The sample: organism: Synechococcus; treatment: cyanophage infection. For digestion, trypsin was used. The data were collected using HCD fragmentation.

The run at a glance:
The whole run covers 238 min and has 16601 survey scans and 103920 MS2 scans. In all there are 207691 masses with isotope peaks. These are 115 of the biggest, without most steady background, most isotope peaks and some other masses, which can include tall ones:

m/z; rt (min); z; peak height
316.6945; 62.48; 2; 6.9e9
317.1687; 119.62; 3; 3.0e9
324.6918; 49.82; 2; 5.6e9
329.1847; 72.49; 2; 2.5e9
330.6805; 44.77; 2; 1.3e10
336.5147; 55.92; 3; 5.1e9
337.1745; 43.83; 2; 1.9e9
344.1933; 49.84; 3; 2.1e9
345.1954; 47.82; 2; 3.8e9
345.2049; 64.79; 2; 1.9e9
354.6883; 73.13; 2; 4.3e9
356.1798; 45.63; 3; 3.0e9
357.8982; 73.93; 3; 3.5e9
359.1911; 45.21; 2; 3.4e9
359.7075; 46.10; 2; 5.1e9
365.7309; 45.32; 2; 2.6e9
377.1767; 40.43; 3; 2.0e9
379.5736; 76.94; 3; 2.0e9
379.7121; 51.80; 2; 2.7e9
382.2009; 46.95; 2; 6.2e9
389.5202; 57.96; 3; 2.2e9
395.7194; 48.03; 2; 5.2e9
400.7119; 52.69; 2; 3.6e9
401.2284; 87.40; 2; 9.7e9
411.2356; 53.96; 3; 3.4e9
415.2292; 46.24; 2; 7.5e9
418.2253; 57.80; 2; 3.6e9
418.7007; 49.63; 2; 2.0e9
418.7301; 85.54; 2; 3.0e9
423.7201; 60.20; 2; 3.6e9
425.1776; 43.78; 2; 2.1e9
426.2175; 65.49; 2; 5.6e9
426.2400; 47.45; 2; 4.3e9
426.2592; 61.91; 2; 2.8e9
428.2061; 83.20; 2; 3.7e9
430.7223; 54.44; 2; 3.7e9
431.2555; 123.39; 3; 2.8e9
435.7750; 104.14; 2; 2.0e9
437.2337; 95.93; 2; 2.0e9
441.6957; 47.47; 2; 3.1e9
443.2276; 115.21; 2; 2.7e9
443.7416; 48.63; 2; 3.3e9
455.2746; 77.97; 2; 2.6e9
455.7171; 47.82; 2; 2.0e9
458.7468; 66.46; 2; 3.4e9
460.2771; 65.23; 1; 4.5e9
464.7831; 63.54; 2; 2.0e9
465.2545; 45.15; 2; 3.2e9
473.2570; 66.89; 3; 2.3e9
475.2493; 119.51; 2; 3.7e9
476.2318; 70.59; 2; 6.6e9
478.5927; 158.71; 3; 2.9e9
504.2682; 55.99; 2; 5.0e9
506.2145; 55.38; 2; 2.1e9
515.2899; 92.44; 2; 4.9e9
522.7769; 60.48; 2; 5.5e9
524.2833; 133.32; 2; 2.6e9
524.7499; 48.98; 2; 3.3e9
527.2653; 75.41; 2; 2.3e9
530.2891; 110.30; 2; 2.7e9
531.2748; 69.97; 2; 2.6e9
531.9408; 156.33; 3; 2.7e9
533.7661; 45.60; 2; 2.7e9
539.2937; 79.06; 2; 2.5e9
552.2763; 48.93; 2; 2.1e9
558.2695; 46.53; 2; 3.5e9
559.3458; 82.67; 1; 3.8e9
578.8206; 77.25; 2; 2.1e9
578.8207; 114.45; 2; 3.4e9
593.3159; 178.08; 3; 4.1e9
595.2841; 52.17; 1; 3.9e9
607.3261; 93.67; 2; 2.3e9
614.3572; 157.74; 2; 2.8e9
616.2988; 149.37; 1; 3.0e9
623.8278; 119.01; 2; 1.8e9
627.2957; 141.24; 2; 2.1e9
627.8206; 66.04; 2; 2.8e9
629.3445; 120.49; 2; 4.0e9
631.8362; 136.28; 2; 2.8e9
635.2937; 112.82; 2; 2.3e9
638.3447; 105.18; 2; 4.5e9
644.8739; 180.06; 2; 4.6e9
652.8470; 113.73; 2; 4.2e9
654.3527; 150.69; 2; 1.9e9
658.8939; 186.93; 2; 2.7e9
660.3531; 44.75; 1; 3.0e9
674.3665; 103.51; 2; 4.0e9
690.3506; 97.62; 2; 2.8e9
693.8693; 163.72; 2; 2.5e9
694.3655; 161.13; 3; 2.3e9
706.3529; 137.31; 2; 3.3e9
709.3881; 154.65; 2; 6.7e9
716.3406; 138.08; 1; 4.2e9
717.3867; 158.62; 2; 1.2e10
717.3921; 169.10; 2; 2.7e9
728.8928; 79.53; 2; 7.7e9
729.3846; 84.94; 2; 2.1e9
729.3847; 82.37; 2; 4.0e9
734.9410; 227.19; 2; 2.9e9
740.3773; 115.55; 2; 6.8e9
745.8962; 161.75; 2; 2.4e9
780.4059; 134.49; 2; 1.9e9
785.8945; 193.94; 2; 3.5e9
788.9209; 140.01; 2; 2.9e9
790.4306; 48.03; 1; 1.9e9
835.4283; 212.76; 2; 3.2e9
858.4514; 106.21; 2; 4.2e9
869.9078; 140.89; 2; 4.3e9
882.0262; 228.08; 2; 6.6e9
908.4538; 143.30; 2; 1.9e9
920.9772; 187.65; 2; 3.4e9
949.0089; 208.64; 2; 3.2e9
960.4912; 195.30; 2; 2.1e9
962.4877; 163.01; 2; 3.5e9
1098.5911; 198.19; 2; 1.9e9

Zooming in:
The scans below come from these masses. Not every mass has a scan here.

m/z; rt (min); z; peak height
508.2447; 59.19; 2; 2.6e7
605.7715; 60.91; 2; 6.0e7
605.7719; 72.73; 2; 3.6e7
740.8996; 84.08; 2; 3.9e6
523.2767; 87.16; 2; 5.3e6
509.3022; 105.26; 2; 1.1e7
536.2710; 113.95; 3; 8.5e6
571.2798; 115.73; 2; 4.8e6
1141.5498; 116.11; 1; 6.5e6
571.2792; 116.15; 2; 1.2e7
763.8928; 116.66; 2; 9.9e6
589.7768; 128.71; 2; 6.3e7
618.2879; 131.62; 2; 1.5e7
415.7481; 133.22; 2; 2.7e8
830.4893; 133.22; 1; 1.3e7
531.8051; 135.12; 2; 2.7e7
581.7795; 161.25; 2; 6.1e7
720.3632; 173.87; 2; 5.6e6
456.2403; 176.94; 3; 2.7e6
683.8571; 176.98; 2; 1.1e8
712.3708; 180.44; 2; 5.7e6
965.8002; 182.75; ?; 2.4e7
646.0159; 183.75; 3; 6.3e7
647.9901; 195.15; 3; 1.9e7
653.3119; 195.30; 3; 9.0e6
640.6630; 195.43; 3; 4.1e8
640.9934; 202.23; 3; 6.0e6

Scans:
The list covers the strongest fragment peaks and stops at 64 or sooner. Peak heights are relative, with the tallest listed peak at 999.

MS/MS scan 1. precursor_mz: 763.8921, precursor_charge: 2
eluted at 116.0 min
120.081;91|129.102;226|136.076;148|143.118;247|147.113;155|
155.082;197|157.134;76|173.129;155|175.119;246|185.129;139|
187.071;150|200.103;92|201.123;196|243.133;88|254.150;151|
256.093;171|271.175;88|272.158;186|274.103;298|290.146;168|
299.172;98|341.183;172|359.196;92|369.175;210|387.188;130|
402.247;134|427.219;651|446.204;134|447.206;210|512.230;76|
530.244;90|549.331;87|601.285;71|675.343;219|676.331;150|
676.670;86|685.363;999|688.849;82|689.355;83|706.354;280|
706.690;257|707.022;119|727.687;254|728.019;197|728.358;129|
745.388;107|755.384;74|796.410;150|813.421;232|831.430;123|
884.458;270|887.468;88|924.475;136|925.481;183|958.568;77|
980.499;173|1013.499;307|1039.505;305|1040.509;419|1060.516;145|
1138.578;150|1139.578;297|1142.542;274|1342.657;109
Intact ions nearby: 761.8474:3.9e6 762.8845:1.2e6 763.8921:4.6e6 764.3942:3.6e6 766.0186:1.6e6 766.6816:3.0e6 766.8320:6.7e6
Matched peaks:
  157.13 a2+
  175.12 y1+
  185.13 b2+
  254.15 b3-H2O+
  272.16 b3+
  402.25 y3+
  685.36 y6+
  755.38 prec-NH3++
  813.42 y7+
  884.46 y8+
  1013.50 y9+
  1142.54 y10+
  1342.66 y12+
ID: IASLEEAQPADLNR [0.99]

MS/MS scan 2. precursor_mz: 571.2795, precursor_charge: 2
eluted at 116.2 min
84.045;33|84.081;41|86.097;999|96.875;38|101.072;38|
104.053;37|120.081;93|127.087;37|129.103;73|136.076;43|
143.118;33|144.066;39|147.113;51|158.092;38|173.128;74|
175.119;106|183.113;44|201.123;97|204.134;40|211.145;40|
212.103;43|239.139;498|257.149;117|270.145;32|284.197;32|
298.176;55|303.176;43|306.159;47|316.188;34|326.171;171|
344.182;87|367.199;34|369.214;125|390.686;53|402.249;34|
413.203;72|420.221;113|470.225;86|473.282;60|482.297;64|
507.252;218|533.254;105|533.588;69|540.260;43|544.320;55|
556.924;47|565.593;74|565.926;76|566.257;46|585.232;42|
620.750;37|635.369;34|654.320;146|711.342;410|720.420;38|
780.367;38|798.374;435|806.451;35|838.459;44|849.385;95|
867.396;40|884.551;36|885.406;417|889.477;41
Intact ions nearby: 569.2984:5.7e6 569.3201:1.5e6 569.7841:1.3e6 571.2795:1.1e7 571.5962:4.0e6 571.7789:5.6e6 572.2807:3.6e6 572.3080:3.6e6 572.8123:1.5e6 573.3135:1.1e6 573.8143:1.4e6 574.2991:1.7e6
Matched peaks:
  86.10 Imm-L/I
  120.08 Imm-F
  144.07 b1+
  158.09 y1-NH3+
  173.13 int. LS-CO
  175.12 y1+
  183.11 int. LS-H2O
  201.12 int. LS
  239.14 b2-H2O+
  257.15 b2+
  316.19 a3+
  326.17 b3-H2O+
  344.18 b3+
  390.69 y8-H2O++
  413.20 b4-H2O+
  420.22 y4+
  470.23 b5-H2O+
  507.25 y5+
  654.32 y6+
  711.34 y7+
  780.37 y8-H2O+
  798.37 y8+
  867.40 y9-H2O+
  885.41 y9+
ID: (ac)-TLSSGFSGTSR [0.99]

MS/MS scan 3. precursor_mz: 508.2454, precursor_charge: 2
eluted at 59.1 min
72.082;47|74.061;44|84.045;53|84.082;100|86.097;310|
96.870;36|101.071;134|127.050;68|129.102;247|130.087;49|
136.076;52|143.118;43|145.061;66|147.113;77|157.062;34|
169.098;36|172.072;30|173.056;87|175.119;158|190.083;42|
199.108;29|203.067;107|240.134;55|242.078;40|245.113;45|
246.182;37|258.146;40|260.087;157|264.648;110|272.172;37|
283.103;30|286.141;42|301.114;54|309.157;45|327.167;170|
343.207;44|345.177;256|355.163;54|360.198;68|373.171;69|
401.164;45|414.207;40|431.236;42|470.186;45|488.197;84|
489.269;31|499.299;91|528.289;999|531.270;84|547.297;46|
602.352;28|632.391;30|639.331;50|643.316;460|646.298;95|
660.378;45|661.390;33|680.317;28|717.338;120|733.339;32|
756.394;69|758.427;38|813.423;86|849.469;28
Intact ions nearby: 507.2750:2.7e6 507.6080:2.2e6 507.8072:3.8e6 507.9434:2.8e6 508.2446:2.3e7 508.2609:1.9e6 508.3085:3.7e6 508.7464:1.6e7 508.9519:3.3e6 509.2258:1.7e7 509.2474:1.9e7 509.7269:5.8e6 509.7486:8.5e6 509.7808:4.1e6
Matched peaks:
  84.05 Imm-Q-NH3
  86.10 Imm-L/I
  101.07 Imm-Q
  145.06 int. N(deam)G-CO
  169.10 int. PA
  173.06 int. N(deam)G
  175.12 y1+
  203.07 b2+
  242.08 b3-H2O+
  260.09 b3+
  264.65 y5++
  286.14 int. N(deam)GI
  345.18 a4+
  355.16 b4-H2O+
  360.20 y3+
  373.17 b4+
  401.16 int. N(deam)GID
  414.21 y4-NH3+
  431.24 y4+
  470.19 b5-H2O+
  488.20 b5+
  528.29 y5+
  643.32 y6+
  756.39 y7+
  813.42 y8+
ID: SN(deam)GIDPAGQR [0.98]

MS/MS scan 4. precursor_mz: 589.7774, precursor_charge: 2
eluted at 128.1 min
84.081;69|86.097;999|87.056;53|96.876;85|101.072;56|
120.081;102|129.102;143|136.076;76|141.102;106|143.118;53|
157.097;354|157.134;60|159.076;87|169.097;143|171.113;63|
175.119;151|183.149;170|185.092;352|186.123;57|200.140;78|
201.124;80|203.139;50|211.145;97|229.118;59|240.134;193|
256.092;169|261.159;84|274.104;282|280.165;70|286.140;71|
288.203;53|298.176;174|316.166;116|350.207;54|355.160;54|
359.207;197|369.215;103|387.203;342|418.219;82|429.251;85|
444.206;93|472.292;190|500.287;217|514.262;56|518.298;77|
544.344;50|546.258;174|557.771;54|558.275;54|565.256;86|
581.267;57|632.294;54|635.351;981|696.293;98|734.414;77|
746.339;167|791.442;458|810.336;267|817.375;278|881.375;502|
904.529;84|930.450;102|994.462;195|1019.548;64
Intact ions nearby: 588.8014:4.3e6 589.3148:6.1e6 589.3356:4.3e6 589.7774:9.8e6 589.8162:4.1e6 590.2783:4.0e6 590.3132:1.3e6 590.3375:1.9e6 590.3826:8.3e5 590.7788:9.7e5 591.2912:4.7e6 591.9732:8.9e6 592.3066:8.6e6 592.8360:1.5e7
Matched peaks:
  86.10 Imm-L/I
  87.06 Imm-N
  157.10 a2+
  175.12 y1+
  185.09 b2+
  280.17 b3-H2O+
  298.18 b3+
  369.22 b4+
  418.22 y3+
  514.26 y9-CH4SO++
  546.26 y9++
  565.26 y4+
  581.27 prec-NH3++
  632.29 y5-CH4SO+
  696.29 y5+
  746.34 y6-CH4SO+
  810.34 y6+
  817.38 y7-CH4SO+
  881.38 y7+
  994.46 y8+
ID: SPIANMM(ox)GWR [0.90]; or SPIANM(ox)MGWR [0.05]

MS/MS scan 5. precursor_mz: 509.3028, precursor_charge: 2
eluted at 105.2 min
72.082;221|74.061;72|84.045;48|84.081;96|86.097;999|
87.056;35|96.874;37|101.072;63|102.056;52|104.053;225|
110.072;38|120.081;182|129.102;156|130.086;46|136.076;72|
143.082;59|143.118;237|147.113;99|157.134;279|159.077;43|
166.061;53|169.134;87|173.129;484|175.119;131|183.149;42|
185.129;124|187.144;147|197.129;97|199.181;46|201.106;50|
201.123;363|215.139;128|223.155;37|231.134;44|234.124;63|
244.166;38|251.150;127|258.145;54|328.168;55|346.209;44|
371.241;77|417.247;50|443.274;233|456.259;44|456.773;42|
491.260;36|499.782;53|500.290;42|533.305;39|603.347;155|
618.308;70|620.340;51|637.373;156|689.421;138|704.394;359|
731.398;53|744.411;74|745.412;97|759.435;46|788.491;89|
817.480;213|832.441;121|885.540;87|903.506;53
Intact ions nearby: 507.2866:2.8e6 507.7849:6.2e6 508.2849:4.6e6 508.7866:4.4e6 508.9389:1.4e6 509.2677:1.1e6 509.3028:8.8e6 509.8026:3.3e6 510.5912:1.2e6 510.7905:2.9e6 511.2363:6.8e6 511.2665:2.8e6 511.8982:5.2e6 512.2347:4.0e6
Matched peaks:
  72.08 Imm-V
  74.06 Imm-T
  84.05 Imm-Q-NH3
  84.08 Imm-K-NH3
  86.10 Imm-L/I
  101.07 Imm-Q
  129.10 y1-H2O+
  130.09 y1-NH3+
  143.08 int. AA
  147.11 y1+
  173.13 a2+
  187.14 int. IT-CO
  197.13 int. IT-H2O
  201.12 b2+
  215.14 int. IT
  258.15 y2-NH3+
  346.21 y3+
  417.25 y4+
  603.35 y6+
  704.39 y7+
  817.48 y8+
ID: SLITSVAAQK [0.99]

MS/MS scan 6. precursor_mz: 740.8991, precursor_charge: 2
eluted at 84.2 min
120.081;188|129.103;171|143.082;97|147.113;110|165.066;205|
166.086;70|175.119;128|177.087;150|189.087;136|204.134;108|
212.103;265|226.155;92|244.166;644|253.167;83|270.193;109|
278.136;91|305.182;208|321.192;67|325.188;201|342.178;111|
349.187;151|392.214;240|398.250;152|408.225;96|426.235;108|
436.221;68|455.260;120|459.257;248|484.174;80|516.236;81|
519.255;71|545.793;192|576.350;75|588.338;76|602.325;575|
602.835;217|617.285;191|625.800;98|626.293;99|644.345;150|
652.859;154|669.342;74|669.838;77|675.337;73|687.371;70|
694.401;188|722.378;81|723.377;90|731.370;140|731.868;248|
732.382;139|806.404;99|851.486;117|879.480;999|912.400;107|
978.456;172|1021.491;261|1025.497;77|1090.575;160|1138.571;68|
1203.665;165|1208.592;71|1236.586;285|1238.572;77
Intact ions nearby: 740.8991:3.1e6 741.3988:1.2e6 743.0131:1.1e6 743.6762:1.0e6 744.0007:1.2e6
Matched peaks:
  177.09 y2+
  253.17 b2-NH3+
  270.19 b2+
  278.14 y3+
  325.19 int. PNL
  398.25 b3+
  426.24 int. PNLT
  545.79 b10++
  602.33 y6+
  644.35 b12-NH3++
  652.86 b12++
  687.37 b13-H2O++
  694.40 b6+
  732.38 prec-NH3++
  851.49 a8+
  879.48 b8+
  1090.58 b10+
  1203.67 b11+
ID: LRQPAQGQPNLTSA [0.99]

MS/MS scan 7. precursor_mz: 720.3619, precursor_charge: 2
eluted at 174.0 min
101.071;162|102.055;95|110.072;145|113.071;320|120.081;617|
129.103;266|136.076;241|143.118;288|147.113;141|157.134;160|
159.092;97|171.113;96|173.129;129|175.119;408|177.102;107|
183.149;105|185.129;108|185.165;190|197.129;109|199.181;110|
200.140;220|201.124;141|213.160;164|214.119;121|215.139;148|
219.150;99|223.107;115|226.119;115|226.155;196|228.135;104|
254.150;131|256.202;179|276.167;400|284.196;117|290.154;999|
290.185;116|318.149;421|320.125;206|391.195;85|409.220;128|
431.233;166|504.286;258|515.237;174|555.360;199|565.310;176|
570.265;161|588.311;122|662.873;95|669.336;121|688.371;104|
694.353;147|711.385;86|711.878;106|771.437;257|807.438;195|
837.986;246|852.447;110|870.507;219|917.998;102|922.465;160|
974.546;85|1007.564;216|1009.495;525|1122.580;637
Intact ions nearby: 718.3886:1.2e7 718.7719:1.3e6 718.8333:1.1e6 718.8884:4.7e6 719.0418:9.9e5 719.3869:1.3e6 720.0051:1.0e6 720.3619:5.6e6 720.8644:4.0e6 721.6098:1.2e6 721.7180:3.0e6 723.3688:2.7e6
Matched peaks:
  102.06 Imm-E
  136.08 Imm-Y
  175.12 y1+
  228.14 int. GVA
  254.15 b2-CH4SO+
  290.15 a2+
  318.15 b2+
  409.22 y3+
  431.23 b3+
  565.31 y5+
  694.35 y6+
  807.44 y7+
  922.47 y8+
  1009.50 y9+
  1122.58 y10+
ID: (cam)-M(ox)ILSDLEGVAYR [0.65]

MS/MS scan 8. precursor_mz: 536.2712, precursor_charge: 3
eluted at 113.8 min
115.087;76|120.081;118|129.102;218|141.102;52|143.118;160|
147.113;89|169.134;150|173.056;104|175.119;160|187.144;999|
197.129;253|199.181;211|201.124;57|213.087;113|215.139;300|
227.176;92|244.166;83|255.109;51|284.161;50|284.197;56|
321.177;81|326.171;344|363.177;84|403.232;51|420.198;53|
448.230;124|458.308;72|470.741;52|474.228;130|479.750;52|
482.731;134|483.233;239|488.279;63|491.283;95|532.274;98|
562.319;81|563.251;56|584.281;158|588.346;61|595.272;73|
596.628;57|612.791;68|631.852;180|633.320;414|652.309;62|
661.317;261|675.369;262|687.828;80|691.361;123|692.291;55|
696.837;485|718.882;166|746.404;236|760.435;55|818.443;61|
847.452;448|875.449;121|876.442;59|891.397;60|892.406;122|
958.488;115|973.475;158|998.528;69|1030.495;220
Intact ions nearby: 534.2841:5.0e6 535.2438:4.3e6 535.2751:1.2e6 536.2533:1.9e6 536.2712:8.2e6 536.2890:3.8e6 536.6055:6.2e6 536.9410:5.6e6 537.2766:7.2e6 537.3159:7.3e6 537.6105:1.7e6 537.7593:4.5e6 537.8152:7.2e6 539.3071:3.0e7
Matched peaks:
  175.12 y1+
  187.14 a2+
  197.13 b2-H2O+
  215.14 b2+
  363.18 int. APGH
  448.23 y3+
  563.25 y4+
  584.28 y10++
  612.79 y11++
  652.31 y12-H2O++
  661.32 y12++
  687.83 y13-H2O++
  696.84 y13++
  973.48 y8+
  1030.50 y9+
ID: TIAPGHGPAIEDSWR [0.99]

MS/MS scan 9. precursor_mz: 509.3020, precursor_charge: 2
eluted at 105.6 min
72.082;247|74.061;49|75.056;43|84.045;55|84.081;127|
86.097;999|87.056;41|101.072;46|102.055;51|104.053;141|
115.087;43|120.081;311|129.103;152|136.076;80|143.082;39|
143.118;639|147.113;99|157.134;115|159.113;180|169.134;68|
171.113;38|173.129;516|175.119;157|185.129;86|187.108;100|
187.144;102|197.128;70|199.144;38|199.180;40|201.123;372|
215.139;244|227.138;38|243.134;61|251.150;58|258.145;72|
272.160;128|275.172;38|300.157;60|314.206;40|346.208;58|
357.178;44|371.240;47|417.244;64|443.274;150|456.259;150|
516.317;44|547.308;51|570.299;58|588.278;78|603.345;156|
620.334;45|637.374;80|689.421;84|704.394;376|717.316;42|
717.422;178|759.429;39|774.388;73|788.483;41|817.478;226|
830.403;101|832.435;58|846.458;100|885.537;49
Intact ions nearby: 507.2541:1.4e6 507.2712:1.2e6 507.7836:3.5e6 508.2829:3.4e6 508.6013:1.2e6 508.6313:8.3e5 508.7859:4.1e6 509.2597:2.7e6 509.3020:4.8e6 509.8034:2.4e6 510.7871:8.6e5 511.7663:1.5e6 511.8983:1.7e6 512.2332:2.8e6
The same precursor as scan 5 and at about the same time. Shared peaks include scan 5's b2+, y1+, y3+, y4+, y6+, y7+ and y8+.
Matched peaks:
  72.08 Imm-V
  74.06 Imm-T
  84.05 Imm-Q-NH3
  84.08 Imm-K-NH3
  86.10 Imm-L/I
  101.07 Imm-Q
  115.09 int. AA-CO
  129.10 y1-H2O+
  143.08 int. AA
  143.12 int. VA-CO
  147.11 y1+
  159.11 int. SV-CO
  171.11 int. VA
  173.13 a2+
  187.11 int. SV
  187.14 int. IT-CO
  197.13 int. IT-H2O
  201.12 b2+
  215.14 int. IT
  258.15 y2-NH3+
  275.17 y2+
  314.21 b3+
  346.21 y3+
  417.24 y4+
  516.32 y5+
  603.35 y6+
  704.39 y7+
  817.48 y8+
ID: SLITSVAAQK [0.99]

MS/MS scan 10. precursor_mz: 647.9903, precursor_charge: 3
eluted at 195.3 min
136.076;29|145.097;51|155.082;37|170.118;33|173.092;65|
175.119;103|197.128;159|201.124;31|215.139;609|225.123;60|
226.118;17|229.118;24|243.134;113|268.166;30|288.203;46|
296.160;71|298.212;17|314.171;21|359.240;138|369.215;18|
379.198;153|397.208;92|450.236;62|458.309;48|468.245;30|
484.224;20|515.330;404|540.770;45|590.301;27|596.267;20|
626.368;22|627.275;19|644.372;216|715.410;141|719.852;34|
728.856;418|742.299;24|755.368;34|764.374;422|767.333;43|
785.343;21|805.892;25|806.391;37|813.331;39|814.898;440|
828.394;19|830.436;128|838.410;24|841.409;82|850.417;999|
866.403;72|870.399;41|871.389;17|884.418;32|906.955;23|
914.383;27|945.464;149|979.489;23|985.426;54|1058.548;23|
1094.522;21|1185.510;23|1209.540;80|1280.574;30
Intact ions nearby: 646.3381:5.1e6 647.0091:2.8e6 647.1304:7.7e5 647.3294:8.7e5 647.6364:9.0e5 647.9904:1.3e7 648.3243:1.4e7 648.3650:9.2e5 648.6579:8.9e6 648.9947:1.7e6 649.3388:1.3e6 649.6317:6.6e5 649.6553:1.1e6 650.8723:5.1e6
Matched peaks: no assignments
ID: no peptide assigned

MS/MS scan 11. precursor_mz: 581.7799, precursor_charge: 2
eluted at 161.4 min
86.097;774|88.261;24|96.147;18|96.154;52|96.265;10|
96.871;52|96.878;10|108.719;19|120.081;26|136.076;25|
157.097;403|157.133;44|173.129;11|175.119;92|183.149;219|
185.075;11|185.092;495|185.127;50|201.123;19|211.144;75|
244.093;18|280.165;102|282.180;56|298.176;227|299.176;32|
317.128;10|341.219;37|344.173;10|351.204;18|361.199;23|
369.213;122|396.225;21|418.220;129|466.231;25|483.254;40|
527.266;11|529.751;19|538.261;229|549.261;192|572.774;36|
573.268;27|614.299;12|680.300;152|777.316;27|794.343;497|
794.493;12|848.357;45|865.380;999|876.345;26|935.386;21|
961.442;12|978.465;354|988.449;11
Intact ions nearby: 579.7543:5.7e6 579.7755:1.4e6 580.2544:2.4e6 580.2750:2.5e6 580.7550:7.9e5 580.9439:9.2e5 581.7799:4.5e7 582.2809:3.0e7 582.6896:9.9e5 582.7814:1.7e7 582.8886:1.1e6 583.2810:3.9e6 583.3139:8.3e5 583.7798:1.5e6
Compared with scan 4, this peptide measures about 15.99 Da lighter. The peaks in common include scan 4's b2+, b3+, b4+, y1+ and y3+. Shifted by that mass: scan 4's y4+ to 549.26, y5+ to 680.30, y6+ to 794.34, y7+ to 865.38, y8+ to 978.47.
Matched peaks:
  86.10 Imm-L/I
  157.10 a2+
  157.13 int. IA-CO
  175.12 y1+
  183.15 int. PI-CO
  185.09 b2+
  185.13 int. IA
  211.14 int. PI
  280.17 b3-H2O+
  282.18 int. PIA
  298.18 b3+
  317.13 int. ANM
  341.22 a4+
  344.17 y2-NH3+
  351.20 b4-H2O+
  361.20 y2+
  369.21 b4+
  396.23 int. PIAN
  418.22 y3+
  466.23 b5-NH3+
  483.25 b5+
  527.27 int. PIANM
  529.75 y9-NH3++
  538.26 y9++
  549.26 y4+
  572.77 prec-H2O++
  573.27 prec-NH3++
  614.30 b6+
  680.30 y5+
  777.32 y6-NH3+
  794.34 y6+
  848.36 y7-NH3+
  865.38 y7+
  961.44 y8-NH3+
  978.47 y8+
ID: SPIANMMGWR [0.99]

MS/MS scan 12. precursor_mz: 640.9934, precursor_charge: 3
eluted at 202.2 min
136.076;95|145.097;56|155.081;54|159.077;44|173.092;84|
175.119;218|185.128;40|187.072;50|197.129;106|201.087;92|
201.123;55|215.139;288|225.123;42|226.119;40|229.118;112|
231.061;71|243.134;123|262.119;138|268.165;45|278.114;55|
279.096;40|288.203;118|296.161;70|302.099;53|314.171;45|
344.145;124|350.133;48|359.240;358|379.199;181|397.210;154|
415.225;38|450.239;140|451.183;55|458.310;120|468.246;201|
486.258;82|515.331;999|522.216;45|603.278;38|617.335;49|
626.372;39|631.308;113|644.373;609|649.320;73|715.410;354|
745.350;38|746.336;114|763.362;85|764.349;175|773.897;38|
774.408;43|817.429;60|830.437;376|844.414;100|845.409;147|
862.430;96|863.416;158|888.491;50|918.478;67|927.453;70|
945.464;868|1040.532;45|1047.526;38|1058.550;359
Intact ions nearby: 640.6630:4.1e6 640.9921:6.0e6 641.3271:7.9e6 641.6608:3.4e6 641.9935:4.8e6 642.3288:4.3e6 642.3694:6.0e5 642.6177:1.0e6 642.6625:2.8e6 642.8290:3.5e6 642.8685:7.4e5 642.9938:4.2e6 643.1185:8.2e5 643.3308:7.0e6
Matched peaks:
  136.08 Imm-Y
  145.10 int. AT-CO
  155.08 int. AT-H2O
  159.08 int. DA-CO
  173.09 int. AT
  175.12 y1+
  185.13 int. IA
  187.07 int. DA
  201.09 int. AE
  201.12 int. LD-CO
  215.14 a2+
  225.12 b2-H2O+
  229.12 int. LD
  231.06 int. DD
  243.13 b2+
  278.11 int. YN
  288.20 y2+
  296.16 b3-H2O+
  302.10 int. DDA
  314.17 b3+
  344.15 int. LDD
  359.24 y3+
  397.21 b4-H2O+
  458.31 y4+
  468.25 b5-H2O+
  486.26 b5+
  515.33 y5+
  631.31 b6-H2O+
  644.37 y6+
  649.32 b6+
  715.41 y7+
  745.35 b7-H2O+
  746.34 b7-NH3+
  763.36 b7+
  830.44 y8+
  844.41 b8-H2O+
  845.41 b8-NH3+
  862.43 b8+
  927.45 y9-H2O+
  945.46 y9+
  1040.53 y10-H2O+
  1058.55 y10+
ID: EIATAYNVLDDAEGVALR isolated at M+1 [0.75]; or EIATAYN(deam)VLDDAEGVALR [0.10]

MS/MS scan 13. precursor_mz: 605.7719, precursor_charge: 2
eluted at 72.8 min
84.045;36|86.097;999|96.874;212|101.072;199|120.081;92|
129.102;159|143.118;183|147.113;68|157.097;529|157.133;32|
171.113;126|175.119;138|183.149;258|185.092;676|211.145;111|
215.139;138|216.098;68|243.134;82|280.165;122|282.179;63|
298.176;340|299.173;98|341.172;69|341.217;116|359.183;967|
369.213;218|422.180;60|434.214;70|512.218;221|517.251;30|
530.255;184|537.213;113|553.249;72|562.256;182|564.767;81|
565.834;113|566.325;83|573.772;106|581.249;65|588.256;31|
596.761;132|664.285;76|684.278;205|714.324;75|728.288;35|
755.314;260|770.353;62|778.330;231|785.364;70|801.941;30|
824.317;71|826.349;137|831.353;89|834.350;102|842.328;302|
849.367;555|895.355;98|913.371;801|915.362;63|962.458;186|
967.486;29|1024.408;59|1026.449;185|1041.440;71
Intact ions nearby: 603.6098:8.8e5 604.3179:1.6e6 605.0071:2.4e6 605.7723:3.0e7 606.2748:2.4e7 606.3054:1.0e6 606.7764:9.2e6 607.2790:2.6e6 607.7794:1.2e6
Matched peaks:
  86.10 Imm-L/I
  157.10 a2+
  175.12 y1+
  183.15 int. PI-CO
  185.09 b2+
  211.15 int. PI
  280.17 b3-H2O+
  282.18 int. PIA
  298.18 b3+
  299.17 int. IAN
  341.22 a4+
  369.21 b4+
  530.26 y9-CH4SO++
  562.26 y9++
  573.77 prec-CH4SO++
  581.25 y4+
  596.76 prec-H2O++
  664.29 y5-CH4SO+
  728.29 y5+
  778.33 y6-CH4SO+
  842.33 y6+
  849.37 y7-CH4SO+
  913.37 y7+
  962.46 y8-CH4SO+
  1026.45 y8+
ID: SPIANM(ox)M(diox)GWR [0.40]; or SPIANM(ox)MGW(diox)R [0.30]; or SPIANMM(diox)GW(ox)R [0.15]

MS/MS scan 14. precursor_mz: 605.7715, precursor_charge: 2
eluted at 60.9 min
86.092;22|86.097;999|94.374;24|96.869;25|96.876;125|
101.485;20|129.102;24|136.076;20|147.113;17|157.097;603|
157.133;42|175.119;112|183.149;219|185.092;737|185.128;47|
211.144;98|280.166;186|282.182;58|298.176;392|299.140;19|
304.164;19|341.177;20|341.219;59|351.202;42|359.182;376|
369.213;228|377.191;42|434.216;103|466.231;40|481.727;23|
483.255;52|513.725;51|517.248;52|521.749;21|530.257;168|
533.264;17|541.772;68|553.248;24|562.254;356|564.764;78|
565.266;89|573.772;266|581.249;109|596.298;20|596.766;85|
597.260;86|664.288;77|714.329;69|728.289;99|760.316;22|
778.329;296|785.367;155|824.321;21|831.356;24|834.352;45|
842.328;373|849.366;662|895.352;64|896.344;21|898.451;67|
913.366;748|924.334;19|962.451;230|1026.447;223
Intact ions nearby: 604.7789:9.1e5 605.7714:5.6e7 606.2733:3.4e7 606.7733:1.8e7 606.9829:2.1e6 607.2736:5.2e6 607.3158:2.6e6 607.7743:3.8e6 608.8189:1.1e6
Against scan 4, this peptide measures about 31.99 Da heavier. The peaks in common include that scan's b2+, b3+, b4+ and y1+. Shifted by that mass, divided by the ion's charge: scan 4's y5+ to 728.29, y6+ to 842.33, y7+ to 913.37, y8+ to 1026.45, y9++ to 562.25.
Matched peaks:
  86.10 Imm-L/I
  157.10 a2+
  157.13 int. IA-CO
  175.12 y1+
  183.15 int. PI-CO
  185.09 b2+
  185.13 int. IA
  211.14 int. PI
  280.17 b3-H2O+
  282.18 int. PIA
  298.18 b3+
  341.22 a4+
  351.20 b4-H2O+
  359.18 y2-H2O+
  369.21 b4+
  377.19 y2+
  434.22 y3+
  466.23 b5-NH3+
  483.26 b5+
  513.73 y8++
  562.25 y9++
  596.77 prec-H2O++
  597.26 prec-NH3++
  728.29 y5+
  834.35 b8+
  842.33 y6+
  896.34 y7-NH3+
  913.37 y7+
  1026.45 y8+
ID: SPIANMM(diox)GW(ox)R [0.75]; or SPIANM(ox)M(diox)GWR [0.10]

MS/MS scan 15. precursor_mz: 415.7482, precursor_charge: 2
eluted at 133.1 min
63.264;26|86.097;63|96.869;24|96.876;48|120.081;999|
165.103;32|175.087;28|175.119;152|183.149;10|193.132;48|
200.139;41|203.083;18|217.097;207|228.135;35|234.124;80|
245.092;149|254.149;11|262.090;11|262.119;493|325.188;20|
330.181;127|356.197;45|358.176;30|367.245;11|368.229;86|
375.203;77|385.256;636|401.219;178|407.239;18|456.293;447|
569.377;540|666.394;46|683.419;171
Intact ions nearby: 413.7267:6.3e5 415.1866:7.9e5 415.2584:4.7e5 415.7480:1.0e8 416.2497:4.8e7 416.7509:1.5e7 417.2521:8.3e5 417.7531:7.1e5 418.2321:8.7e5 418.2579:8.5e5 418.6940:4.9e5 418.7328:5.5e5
Matched peaks:
  86.10 Imm-L/I
  120.08 Imm-F
  175.12 y1+
  200.14 int. NL-CO
  228.14 int. NL
  234.12 a2+
  245.09 b2-NH3+
  262.12 b2+
  358.18 b3-NH3+
  367.25 y3-H2O+
  368.23 y3-NH3+
  375.20 b3+
  385.26 y3+
  407.24 prec-NH3++
  456.29 y4+
  569.38 y5+
  666.39 y6-NH3+
  683.42 y6+
ID: FNLAPLR [0.99]

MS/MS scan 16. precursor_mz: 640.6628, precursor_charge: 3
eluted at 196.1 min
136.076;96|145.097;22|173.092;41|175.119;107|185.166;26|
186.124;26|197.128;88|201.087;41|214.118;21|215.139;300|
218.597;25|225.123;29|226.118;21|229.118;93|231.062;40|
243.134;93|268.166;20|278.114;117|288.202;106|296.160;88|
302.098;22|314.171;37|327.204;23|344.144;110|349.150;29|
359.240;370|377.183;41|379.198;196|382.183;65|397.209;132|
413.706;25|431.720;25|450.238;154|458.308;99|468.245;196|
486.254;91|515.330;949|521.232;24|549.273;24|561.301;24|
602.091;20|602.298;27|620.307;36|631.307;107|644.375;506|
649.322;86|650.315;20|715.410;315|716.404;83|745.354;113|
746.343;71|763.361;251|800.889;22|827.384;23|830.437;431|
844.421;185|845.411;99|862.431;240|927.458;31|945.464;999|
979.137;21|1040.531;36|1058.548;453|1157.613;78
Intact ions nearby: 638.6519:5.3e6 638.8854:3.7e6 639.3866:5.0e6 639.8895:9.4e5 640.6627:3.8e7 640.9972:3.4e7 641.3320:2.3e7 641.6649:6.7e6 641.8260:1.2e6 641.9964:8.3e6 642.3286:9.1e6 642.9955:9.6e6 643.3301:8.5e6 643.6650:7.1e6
Matched peaks:
  136.08 Imm-Y
  145.10 int. AT-CO
  173.09 int. AT
  175.12 y1+
  186.12 int. NV-CO
  201.09 int. AE
  214.12 int. NV
  215.14 a2+
  225.12 b2-H2O+
  229.12 int. LD
  231.06 int. DD
  243.13 b2+
  278.11 int. YN
  288.20 y2+
  296.16 b3-H2O+
  302.10 int. DDA
  314.17 b3+
  327.20 int. NVL
  344.14 int. LDD
  349.15 int. AYN
  359.24 y3+
  377.18 int. YNV
  397.21 b4-H2O+
  458.31 y4+
  468.25 b5-H2O+
  486.25 b5+
  515.33 y5+
  631.31 b6-H2O+
  644.38 y6+
  649.32 b6+
  715.41 y7+
  745.35 b7-H2O+
  746.34 b7-NH3+
  763.36 b7+
  830.44 y8+
  844.42 b8-H2O+
  845.41 b8-NH3+
  862.43 b8+
  927.46 y9-H2O+
  945.46 y9+
  1040.53 y10-H2O+
  1058.55 y10+
  1157.61 y11+
ID: EIATAYNVLDDAEGVALR [0.99]

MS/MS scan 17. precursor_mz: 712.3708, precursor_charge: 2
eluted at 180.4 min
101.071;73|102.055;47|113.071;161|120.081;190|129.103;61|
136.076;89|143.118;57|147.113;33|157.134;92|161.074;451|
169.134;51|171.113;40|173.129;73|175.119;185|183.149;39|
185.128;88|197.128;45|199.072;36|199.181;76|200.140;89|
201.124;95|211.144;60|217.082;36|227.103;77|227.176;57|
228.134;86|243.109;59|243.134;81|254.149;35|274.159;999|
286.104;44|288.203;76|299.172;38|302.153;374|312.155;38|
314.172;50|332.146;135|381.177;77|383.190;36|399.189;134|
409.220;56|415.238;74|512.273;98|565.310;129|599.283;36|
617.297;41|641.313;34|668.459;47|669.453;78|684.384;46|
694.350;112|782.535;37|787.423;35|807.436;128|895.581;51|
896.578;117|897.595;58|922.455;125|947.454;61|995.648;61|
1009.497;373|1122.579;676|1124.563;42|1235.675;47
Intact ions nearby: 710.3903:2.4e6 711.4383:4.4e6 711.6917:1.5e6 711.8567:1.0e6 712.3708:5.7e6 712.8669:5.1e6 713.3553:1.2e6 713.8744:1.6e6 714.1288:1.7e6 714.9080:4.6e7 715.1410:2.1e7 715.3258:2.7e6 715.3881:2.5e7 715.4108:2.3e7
Matched peaks:
  102.06 Imm-E
  136.08 Imm-Y
  143.12 int. VA-CO
  161.07 a1+
  171.11 int. VA
  173.13 int. LS-CO
  175.12 y1+
  199.18 int. IL-CO
  201.12 int. LS
  227.18 int. IL
  228.13 int. GVA
  243.13 int. LE
  274.16 a2+
  302.15 b2+
  409.22 y3+
  415.24 b3+
  565.31 y5+
  599.28 b5-H2O+
  617.30 b5+
  694.35 y6+
  807.44 y7+
  1009.50 y9+
  1122.58 y10+
  1235.68 y11+
ID: (cam)-MILSDLEGVAYR [0.75]; or M(cam)ILSDLEGVAYR [0.10]

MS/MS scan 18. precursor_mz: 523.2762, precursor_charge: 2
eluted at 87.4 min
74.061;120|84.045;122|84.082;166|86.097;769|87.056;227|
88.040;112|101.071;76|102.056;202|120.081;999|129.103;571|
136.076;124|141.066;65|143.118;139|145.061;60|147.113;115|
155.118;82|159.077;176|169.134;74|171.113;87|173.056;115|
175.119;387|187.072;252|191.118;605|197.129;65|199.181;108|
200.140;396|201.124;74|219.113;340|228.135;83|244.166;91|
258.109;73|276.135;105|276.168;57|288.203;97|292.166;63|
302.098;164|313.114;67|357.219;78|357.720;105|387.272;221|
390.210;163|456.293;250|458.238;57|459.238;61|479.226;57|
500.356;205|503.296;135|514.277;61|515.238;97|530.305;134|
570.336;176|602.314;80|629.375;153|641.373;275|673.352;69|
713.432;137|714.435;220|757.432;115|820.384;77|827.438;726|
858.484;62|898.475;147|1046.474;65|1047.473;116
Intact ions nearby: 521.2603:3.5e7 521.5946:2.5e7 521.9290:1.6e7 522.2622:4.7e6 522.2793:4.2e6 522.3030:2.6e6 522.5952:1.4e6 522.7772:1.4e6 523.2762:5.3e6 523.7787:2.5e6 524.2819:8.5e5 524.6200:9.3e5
Matched peaks:
  84.05 Imm-E-H2O
  86.10 Imm-L/I
  87.06 Imm-N
  102.06 Imm-E
  120.08 Imm-F
  159.08 int. GE-CO
  175.12 y1+
  187.07 int. GE
  191.12 a2+
  219.11 b2+
  258.11 int. AGE
  276.14 b3+
  456.29 y4+
  570.34 y5+
  641.37 y6+
  827.44 y8+
  898.48 y9+
ID: FAGEANPIAR [0.99]

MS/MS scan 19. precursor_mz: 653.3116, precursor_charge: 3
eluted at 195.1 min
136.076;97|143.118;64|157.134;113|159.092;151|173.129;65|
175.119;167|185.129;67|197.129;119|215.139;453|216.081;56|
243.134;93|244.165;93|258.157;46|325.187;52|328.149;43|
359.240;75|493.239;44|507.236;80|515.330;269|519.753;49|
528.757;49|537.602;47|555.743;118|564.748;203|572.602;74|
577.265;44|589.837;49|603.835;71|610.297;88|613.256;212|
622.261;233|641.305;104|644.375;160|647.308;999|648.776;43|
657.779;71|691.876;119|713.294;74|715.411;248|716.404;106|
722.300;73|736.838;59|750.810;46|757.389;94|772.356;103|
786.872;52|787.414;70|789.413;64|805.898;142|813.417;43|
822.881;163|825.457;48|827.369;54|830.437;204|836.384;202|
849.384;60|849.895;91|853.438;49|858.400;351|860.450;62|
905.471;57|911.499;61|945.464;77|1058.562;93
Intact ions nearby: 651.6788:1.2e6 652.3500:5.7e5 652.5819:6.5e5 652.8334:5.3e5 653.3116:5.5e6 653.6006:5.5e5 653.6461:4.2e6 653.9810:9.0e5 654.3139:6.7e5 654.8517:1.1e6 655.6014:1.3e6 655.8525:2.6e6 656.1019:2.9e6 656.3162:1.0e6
Matched peaks: no assignments
ID: not identified

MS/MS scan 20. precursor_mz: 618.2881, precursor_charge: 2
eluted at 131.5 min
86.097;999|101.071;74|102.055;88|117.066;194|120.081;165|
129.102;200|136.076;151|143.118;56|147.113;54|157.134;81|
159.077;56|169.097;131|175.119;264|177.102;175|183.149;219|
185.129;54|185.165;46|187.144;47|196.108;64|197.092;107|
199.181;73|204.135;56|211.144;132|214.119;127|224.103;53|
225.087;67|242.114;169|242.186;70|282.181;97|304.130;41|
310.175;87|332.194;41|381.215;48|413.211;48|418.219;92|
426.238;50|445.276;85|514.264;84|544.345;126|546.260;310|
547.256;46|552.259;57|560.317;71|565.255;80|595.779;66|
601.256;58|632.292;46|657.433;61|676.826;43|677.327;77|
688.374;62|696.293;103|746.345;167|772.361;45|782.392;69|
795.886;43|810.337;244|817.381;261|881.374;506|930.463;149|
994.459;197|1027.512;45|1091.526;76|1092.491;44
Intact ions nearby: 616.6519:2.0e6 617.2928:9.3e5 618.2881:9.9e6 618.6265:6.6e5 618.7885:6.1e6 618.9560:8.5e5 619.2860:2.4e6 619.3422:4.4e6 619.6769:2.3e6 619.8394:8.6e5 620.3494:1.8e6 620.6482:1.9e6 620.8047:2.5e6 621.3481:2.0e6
Compared with scan 4, the neutral mass is about 57.02 Da heavier. The peaks in common include that scan's y1+, y3+, y4+, y5+, y6+, y7+, y8+ and y9++. Shifted by that mass: scan 4's b2+ to 242.11, b4+ to 426.24.
Matched peaks:
  86.10 Imm-L/I
  117.07 a1+
  157.13 int. IA-CO
  175.12 y1+
  183.15 int. PI-CO
  185.13 int. IA
  211.14 int. PI
  214.12 a2+
  224.10 b2-H2O+
  242.11 b2+
  282.18 int. PIA
  418.22 y3+
  426.24 b4+
  514.26 y9-CH4SO++
  546.26 y9++
  565.26 y4+
  696.29 y5+
  746.35 y6-CH4SO+
  810.34 y6+
  817.38 y7-CH4SO+
  881.37 y7+
  930.46 y8-CH4SO+
  994.46 y8+
  1027.51 y9-CH4SO+
ID: (cam)-SPIANMM(ox)GWR [0.80]

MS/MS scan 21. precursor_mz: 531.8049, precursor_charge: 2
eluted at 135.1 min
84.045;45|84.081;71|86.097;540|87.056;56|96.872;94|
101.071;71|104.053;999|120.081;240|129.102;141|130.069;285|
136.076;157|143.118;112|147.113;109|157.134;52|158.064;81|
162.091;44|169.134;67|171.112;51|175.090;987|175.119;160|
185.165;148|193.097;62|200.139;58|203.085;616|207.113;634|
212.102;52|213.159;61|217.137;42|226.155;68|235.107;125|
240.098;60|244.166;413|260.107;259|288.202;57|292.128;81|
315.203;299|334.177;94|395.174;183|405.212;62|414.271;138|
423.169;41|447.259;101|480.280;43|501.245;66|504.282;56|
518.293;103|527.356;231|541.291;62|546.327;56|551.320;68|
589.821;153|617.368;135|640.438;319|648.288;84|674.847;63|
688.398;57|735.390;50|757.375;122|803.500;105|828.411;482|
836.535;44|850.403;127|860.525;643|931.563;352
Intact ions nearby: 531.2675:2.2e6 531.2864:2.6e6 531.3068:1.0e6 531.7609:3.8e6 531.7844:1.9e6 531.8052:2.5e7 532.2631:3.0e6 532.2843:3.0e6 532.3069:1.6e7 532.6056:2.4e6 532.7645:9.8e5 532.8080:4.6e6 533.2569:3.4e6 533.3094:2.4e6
Matched peaks:
  84.08 Imm-K-NH3
  86.10 Imm-L/I
  104.05 Imm-M
  129.10 y1-H2O+
  136.08 Imm-Y
  143.12 int. VA-CO
  147.11 y1+
  171.11 int. VA
  175.09 a2+
  185.17 int. LV-CO
  203.09 b2+
  213.16 int. LV
  226.16 y2-H2O+
  244.17 y2+
  260.11 b3+
  292.13 int. AGY
  315.20 y3+
  334.18 int. GYI
  395.17 a4+
  405.21 int. AGYI
  414.27 y4+
  423.17 b4+
  447.26 int. GYIL
  527.36 y5+
  640.44 y6+
  803.50 y7+
  860.53 y8+
  931.56 y9+
ID: MAGYILVAPK [0.99]

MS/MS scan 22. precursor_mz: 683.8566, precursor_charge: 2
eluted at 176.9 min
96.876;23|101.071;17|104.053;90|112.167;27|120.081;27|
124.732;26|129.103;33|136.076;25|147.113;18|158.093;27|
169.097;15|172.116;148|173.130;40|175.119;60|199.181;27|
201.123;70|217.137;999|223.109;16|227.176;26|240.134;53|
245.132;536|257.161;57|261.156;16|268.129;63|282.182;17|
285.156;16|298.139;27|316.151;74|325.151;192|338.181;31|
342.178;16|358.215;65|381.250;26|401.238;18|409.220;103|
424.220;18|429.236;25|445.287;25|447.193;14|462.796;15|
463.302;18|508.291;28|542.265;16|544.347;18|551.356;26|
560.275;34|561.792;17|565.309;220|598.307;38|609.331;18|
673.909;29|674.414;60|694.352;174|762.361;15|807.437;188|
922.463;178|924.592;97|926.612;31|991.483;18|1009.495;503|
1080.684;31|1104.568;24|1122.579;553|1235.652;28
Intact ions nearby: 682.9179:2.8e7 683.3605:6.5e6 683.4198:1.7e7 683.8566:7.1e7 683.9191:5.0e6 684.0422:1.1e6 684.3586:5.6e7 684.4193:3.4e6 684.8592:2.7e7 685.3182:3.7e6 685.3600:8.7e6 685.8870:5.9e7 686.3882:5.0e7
Matched peaks:
  104.05 Imm-M
  136.08 Imm-Y
  158.09 y1-NH3+
  173.13 int. LS-CO
  175.12 y1+
  199.18 int. IL-CO
  201.12 int. LS
  217.14 a2+
  227.18 int. IL
  245.13 b2+
  298.14 int. LSD-H2O
  316.15 int. LSD
  338.18 y2+
  358.22 b3+
  409.22 y3+
  429.24 int. ILSD
  508.29 y4+
  542.27 b5-H2O+
  560.28 b5+
  561.79 y10++
  565.31 y5+
  609.33 y11-H2O++
  694.35 y6+
  807.44 y7+
  922.46 y8+
  991.48 y9-H2O+
  1009.50 y9+
  1104.57 y10-H2O+
  1122.58 y10+
  1235.65 y11+
ID: MILSDLEGVAYR [0.99]

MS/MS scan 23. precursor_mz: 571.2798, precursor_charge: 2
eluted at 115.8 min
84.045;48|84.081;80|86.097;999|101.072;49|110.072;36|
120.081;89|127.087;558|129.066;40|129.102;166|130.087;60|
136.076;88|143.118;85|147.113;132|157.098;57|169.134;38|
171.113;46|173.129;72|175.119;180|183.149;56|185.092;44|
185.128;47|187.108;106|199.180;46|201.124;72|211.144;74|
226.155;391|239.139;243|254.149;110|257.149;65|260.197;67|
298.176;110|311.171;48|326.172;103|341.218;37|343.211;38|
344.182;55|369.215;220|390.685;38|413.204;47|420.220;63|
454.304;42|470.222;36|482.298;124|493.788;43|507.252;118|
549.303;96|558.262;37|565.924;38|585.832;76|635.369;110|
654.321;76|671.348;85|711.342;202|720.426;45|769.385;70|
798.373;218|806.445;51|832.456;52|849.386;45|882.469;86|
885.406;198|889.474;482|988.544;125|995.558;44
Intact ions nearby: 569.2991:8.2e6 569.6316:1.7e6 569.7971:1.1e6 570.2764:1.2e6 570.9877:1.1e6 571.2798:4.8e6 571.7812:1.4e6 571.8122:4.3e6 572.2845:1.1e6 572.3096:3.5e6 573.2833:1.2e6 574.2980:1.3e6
Same precursor as scan 2 and at about the same time. The peaks in common include scan 2's b3+, y1+, y4+, y5+, y6+, y7+, y8+ and y9+.
Matched peaks:
  86.10 Imm-L/I
  120.08 Imm-F
  175.12 y1+
  239.14 b2-H2O+
  257.15 b2+
  326.17 b3-H2O+
  344.18 b3+
  390.69 y8-H2O++
  413.20 b4-H2O+
  420.22 y4+
  470.22 b5-H2O+
  507.25 y5+
  654.32 y6+
  711.34 y7+
  798.37 y8+
  885.41 y9+
ID: (ac)-TLSSGFSGTSR [0.99]

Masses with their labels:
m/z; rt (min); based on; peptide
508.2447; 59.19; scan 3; SN(deam)GIDPAGQR
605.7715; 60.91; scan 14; SPIANMM(diox)GW(ox)R (site uncertain)
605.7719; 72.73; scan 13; SPIANM(ox)M(diox)GWR (site uncertain)
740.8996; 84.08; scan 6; LRQPAQGQPNLTSA
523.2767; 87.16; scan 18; FAGEANPIAR
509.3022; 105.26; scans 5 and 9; SLITSVAAQK
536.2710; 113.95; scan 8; TIAPGHGPAIEDSWR
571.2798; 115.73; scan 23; (ac)-TLSSGFSGTSR
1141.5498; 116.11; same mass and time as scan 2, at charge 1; (ac)-TLSSGFSGTSR
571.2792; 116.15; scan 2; (ac)-TLSSGFSGTSR
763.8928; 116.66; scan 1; IASLEEAQPADLNR
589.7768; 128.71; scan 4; SPIANMM(ox)GWR (site uncertain)
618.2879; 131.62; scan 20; (cam)-SPIANMM(ox)GWR (uncertain)
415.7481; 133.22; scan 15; FNLAPLR
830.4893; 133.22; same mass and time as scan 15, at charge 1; FNLAPLR
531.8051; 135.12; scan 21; MAGYILVAPK
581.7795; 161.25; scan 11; SPIANMMGWR
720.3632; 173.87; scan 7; (cam)-M(ox)ILSDLEGVAYR (uncertain)
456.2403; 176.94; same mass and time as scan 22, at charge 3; MILSDLEGVAYR
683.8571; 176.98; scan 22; MILSDLEGVAYR
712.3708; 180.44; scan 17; (cam)-MILSDLEGVAYR (site uncertain)
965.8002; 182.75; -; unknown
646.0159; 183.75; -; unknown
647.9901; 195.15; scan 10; unknown
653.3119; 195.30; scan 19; unknown
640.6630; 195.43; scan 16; EIATAYNVLDDAEGVALR
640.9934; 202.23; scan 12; EIATAYNVLDDAEGVALR isolated at M+1 (uncertain)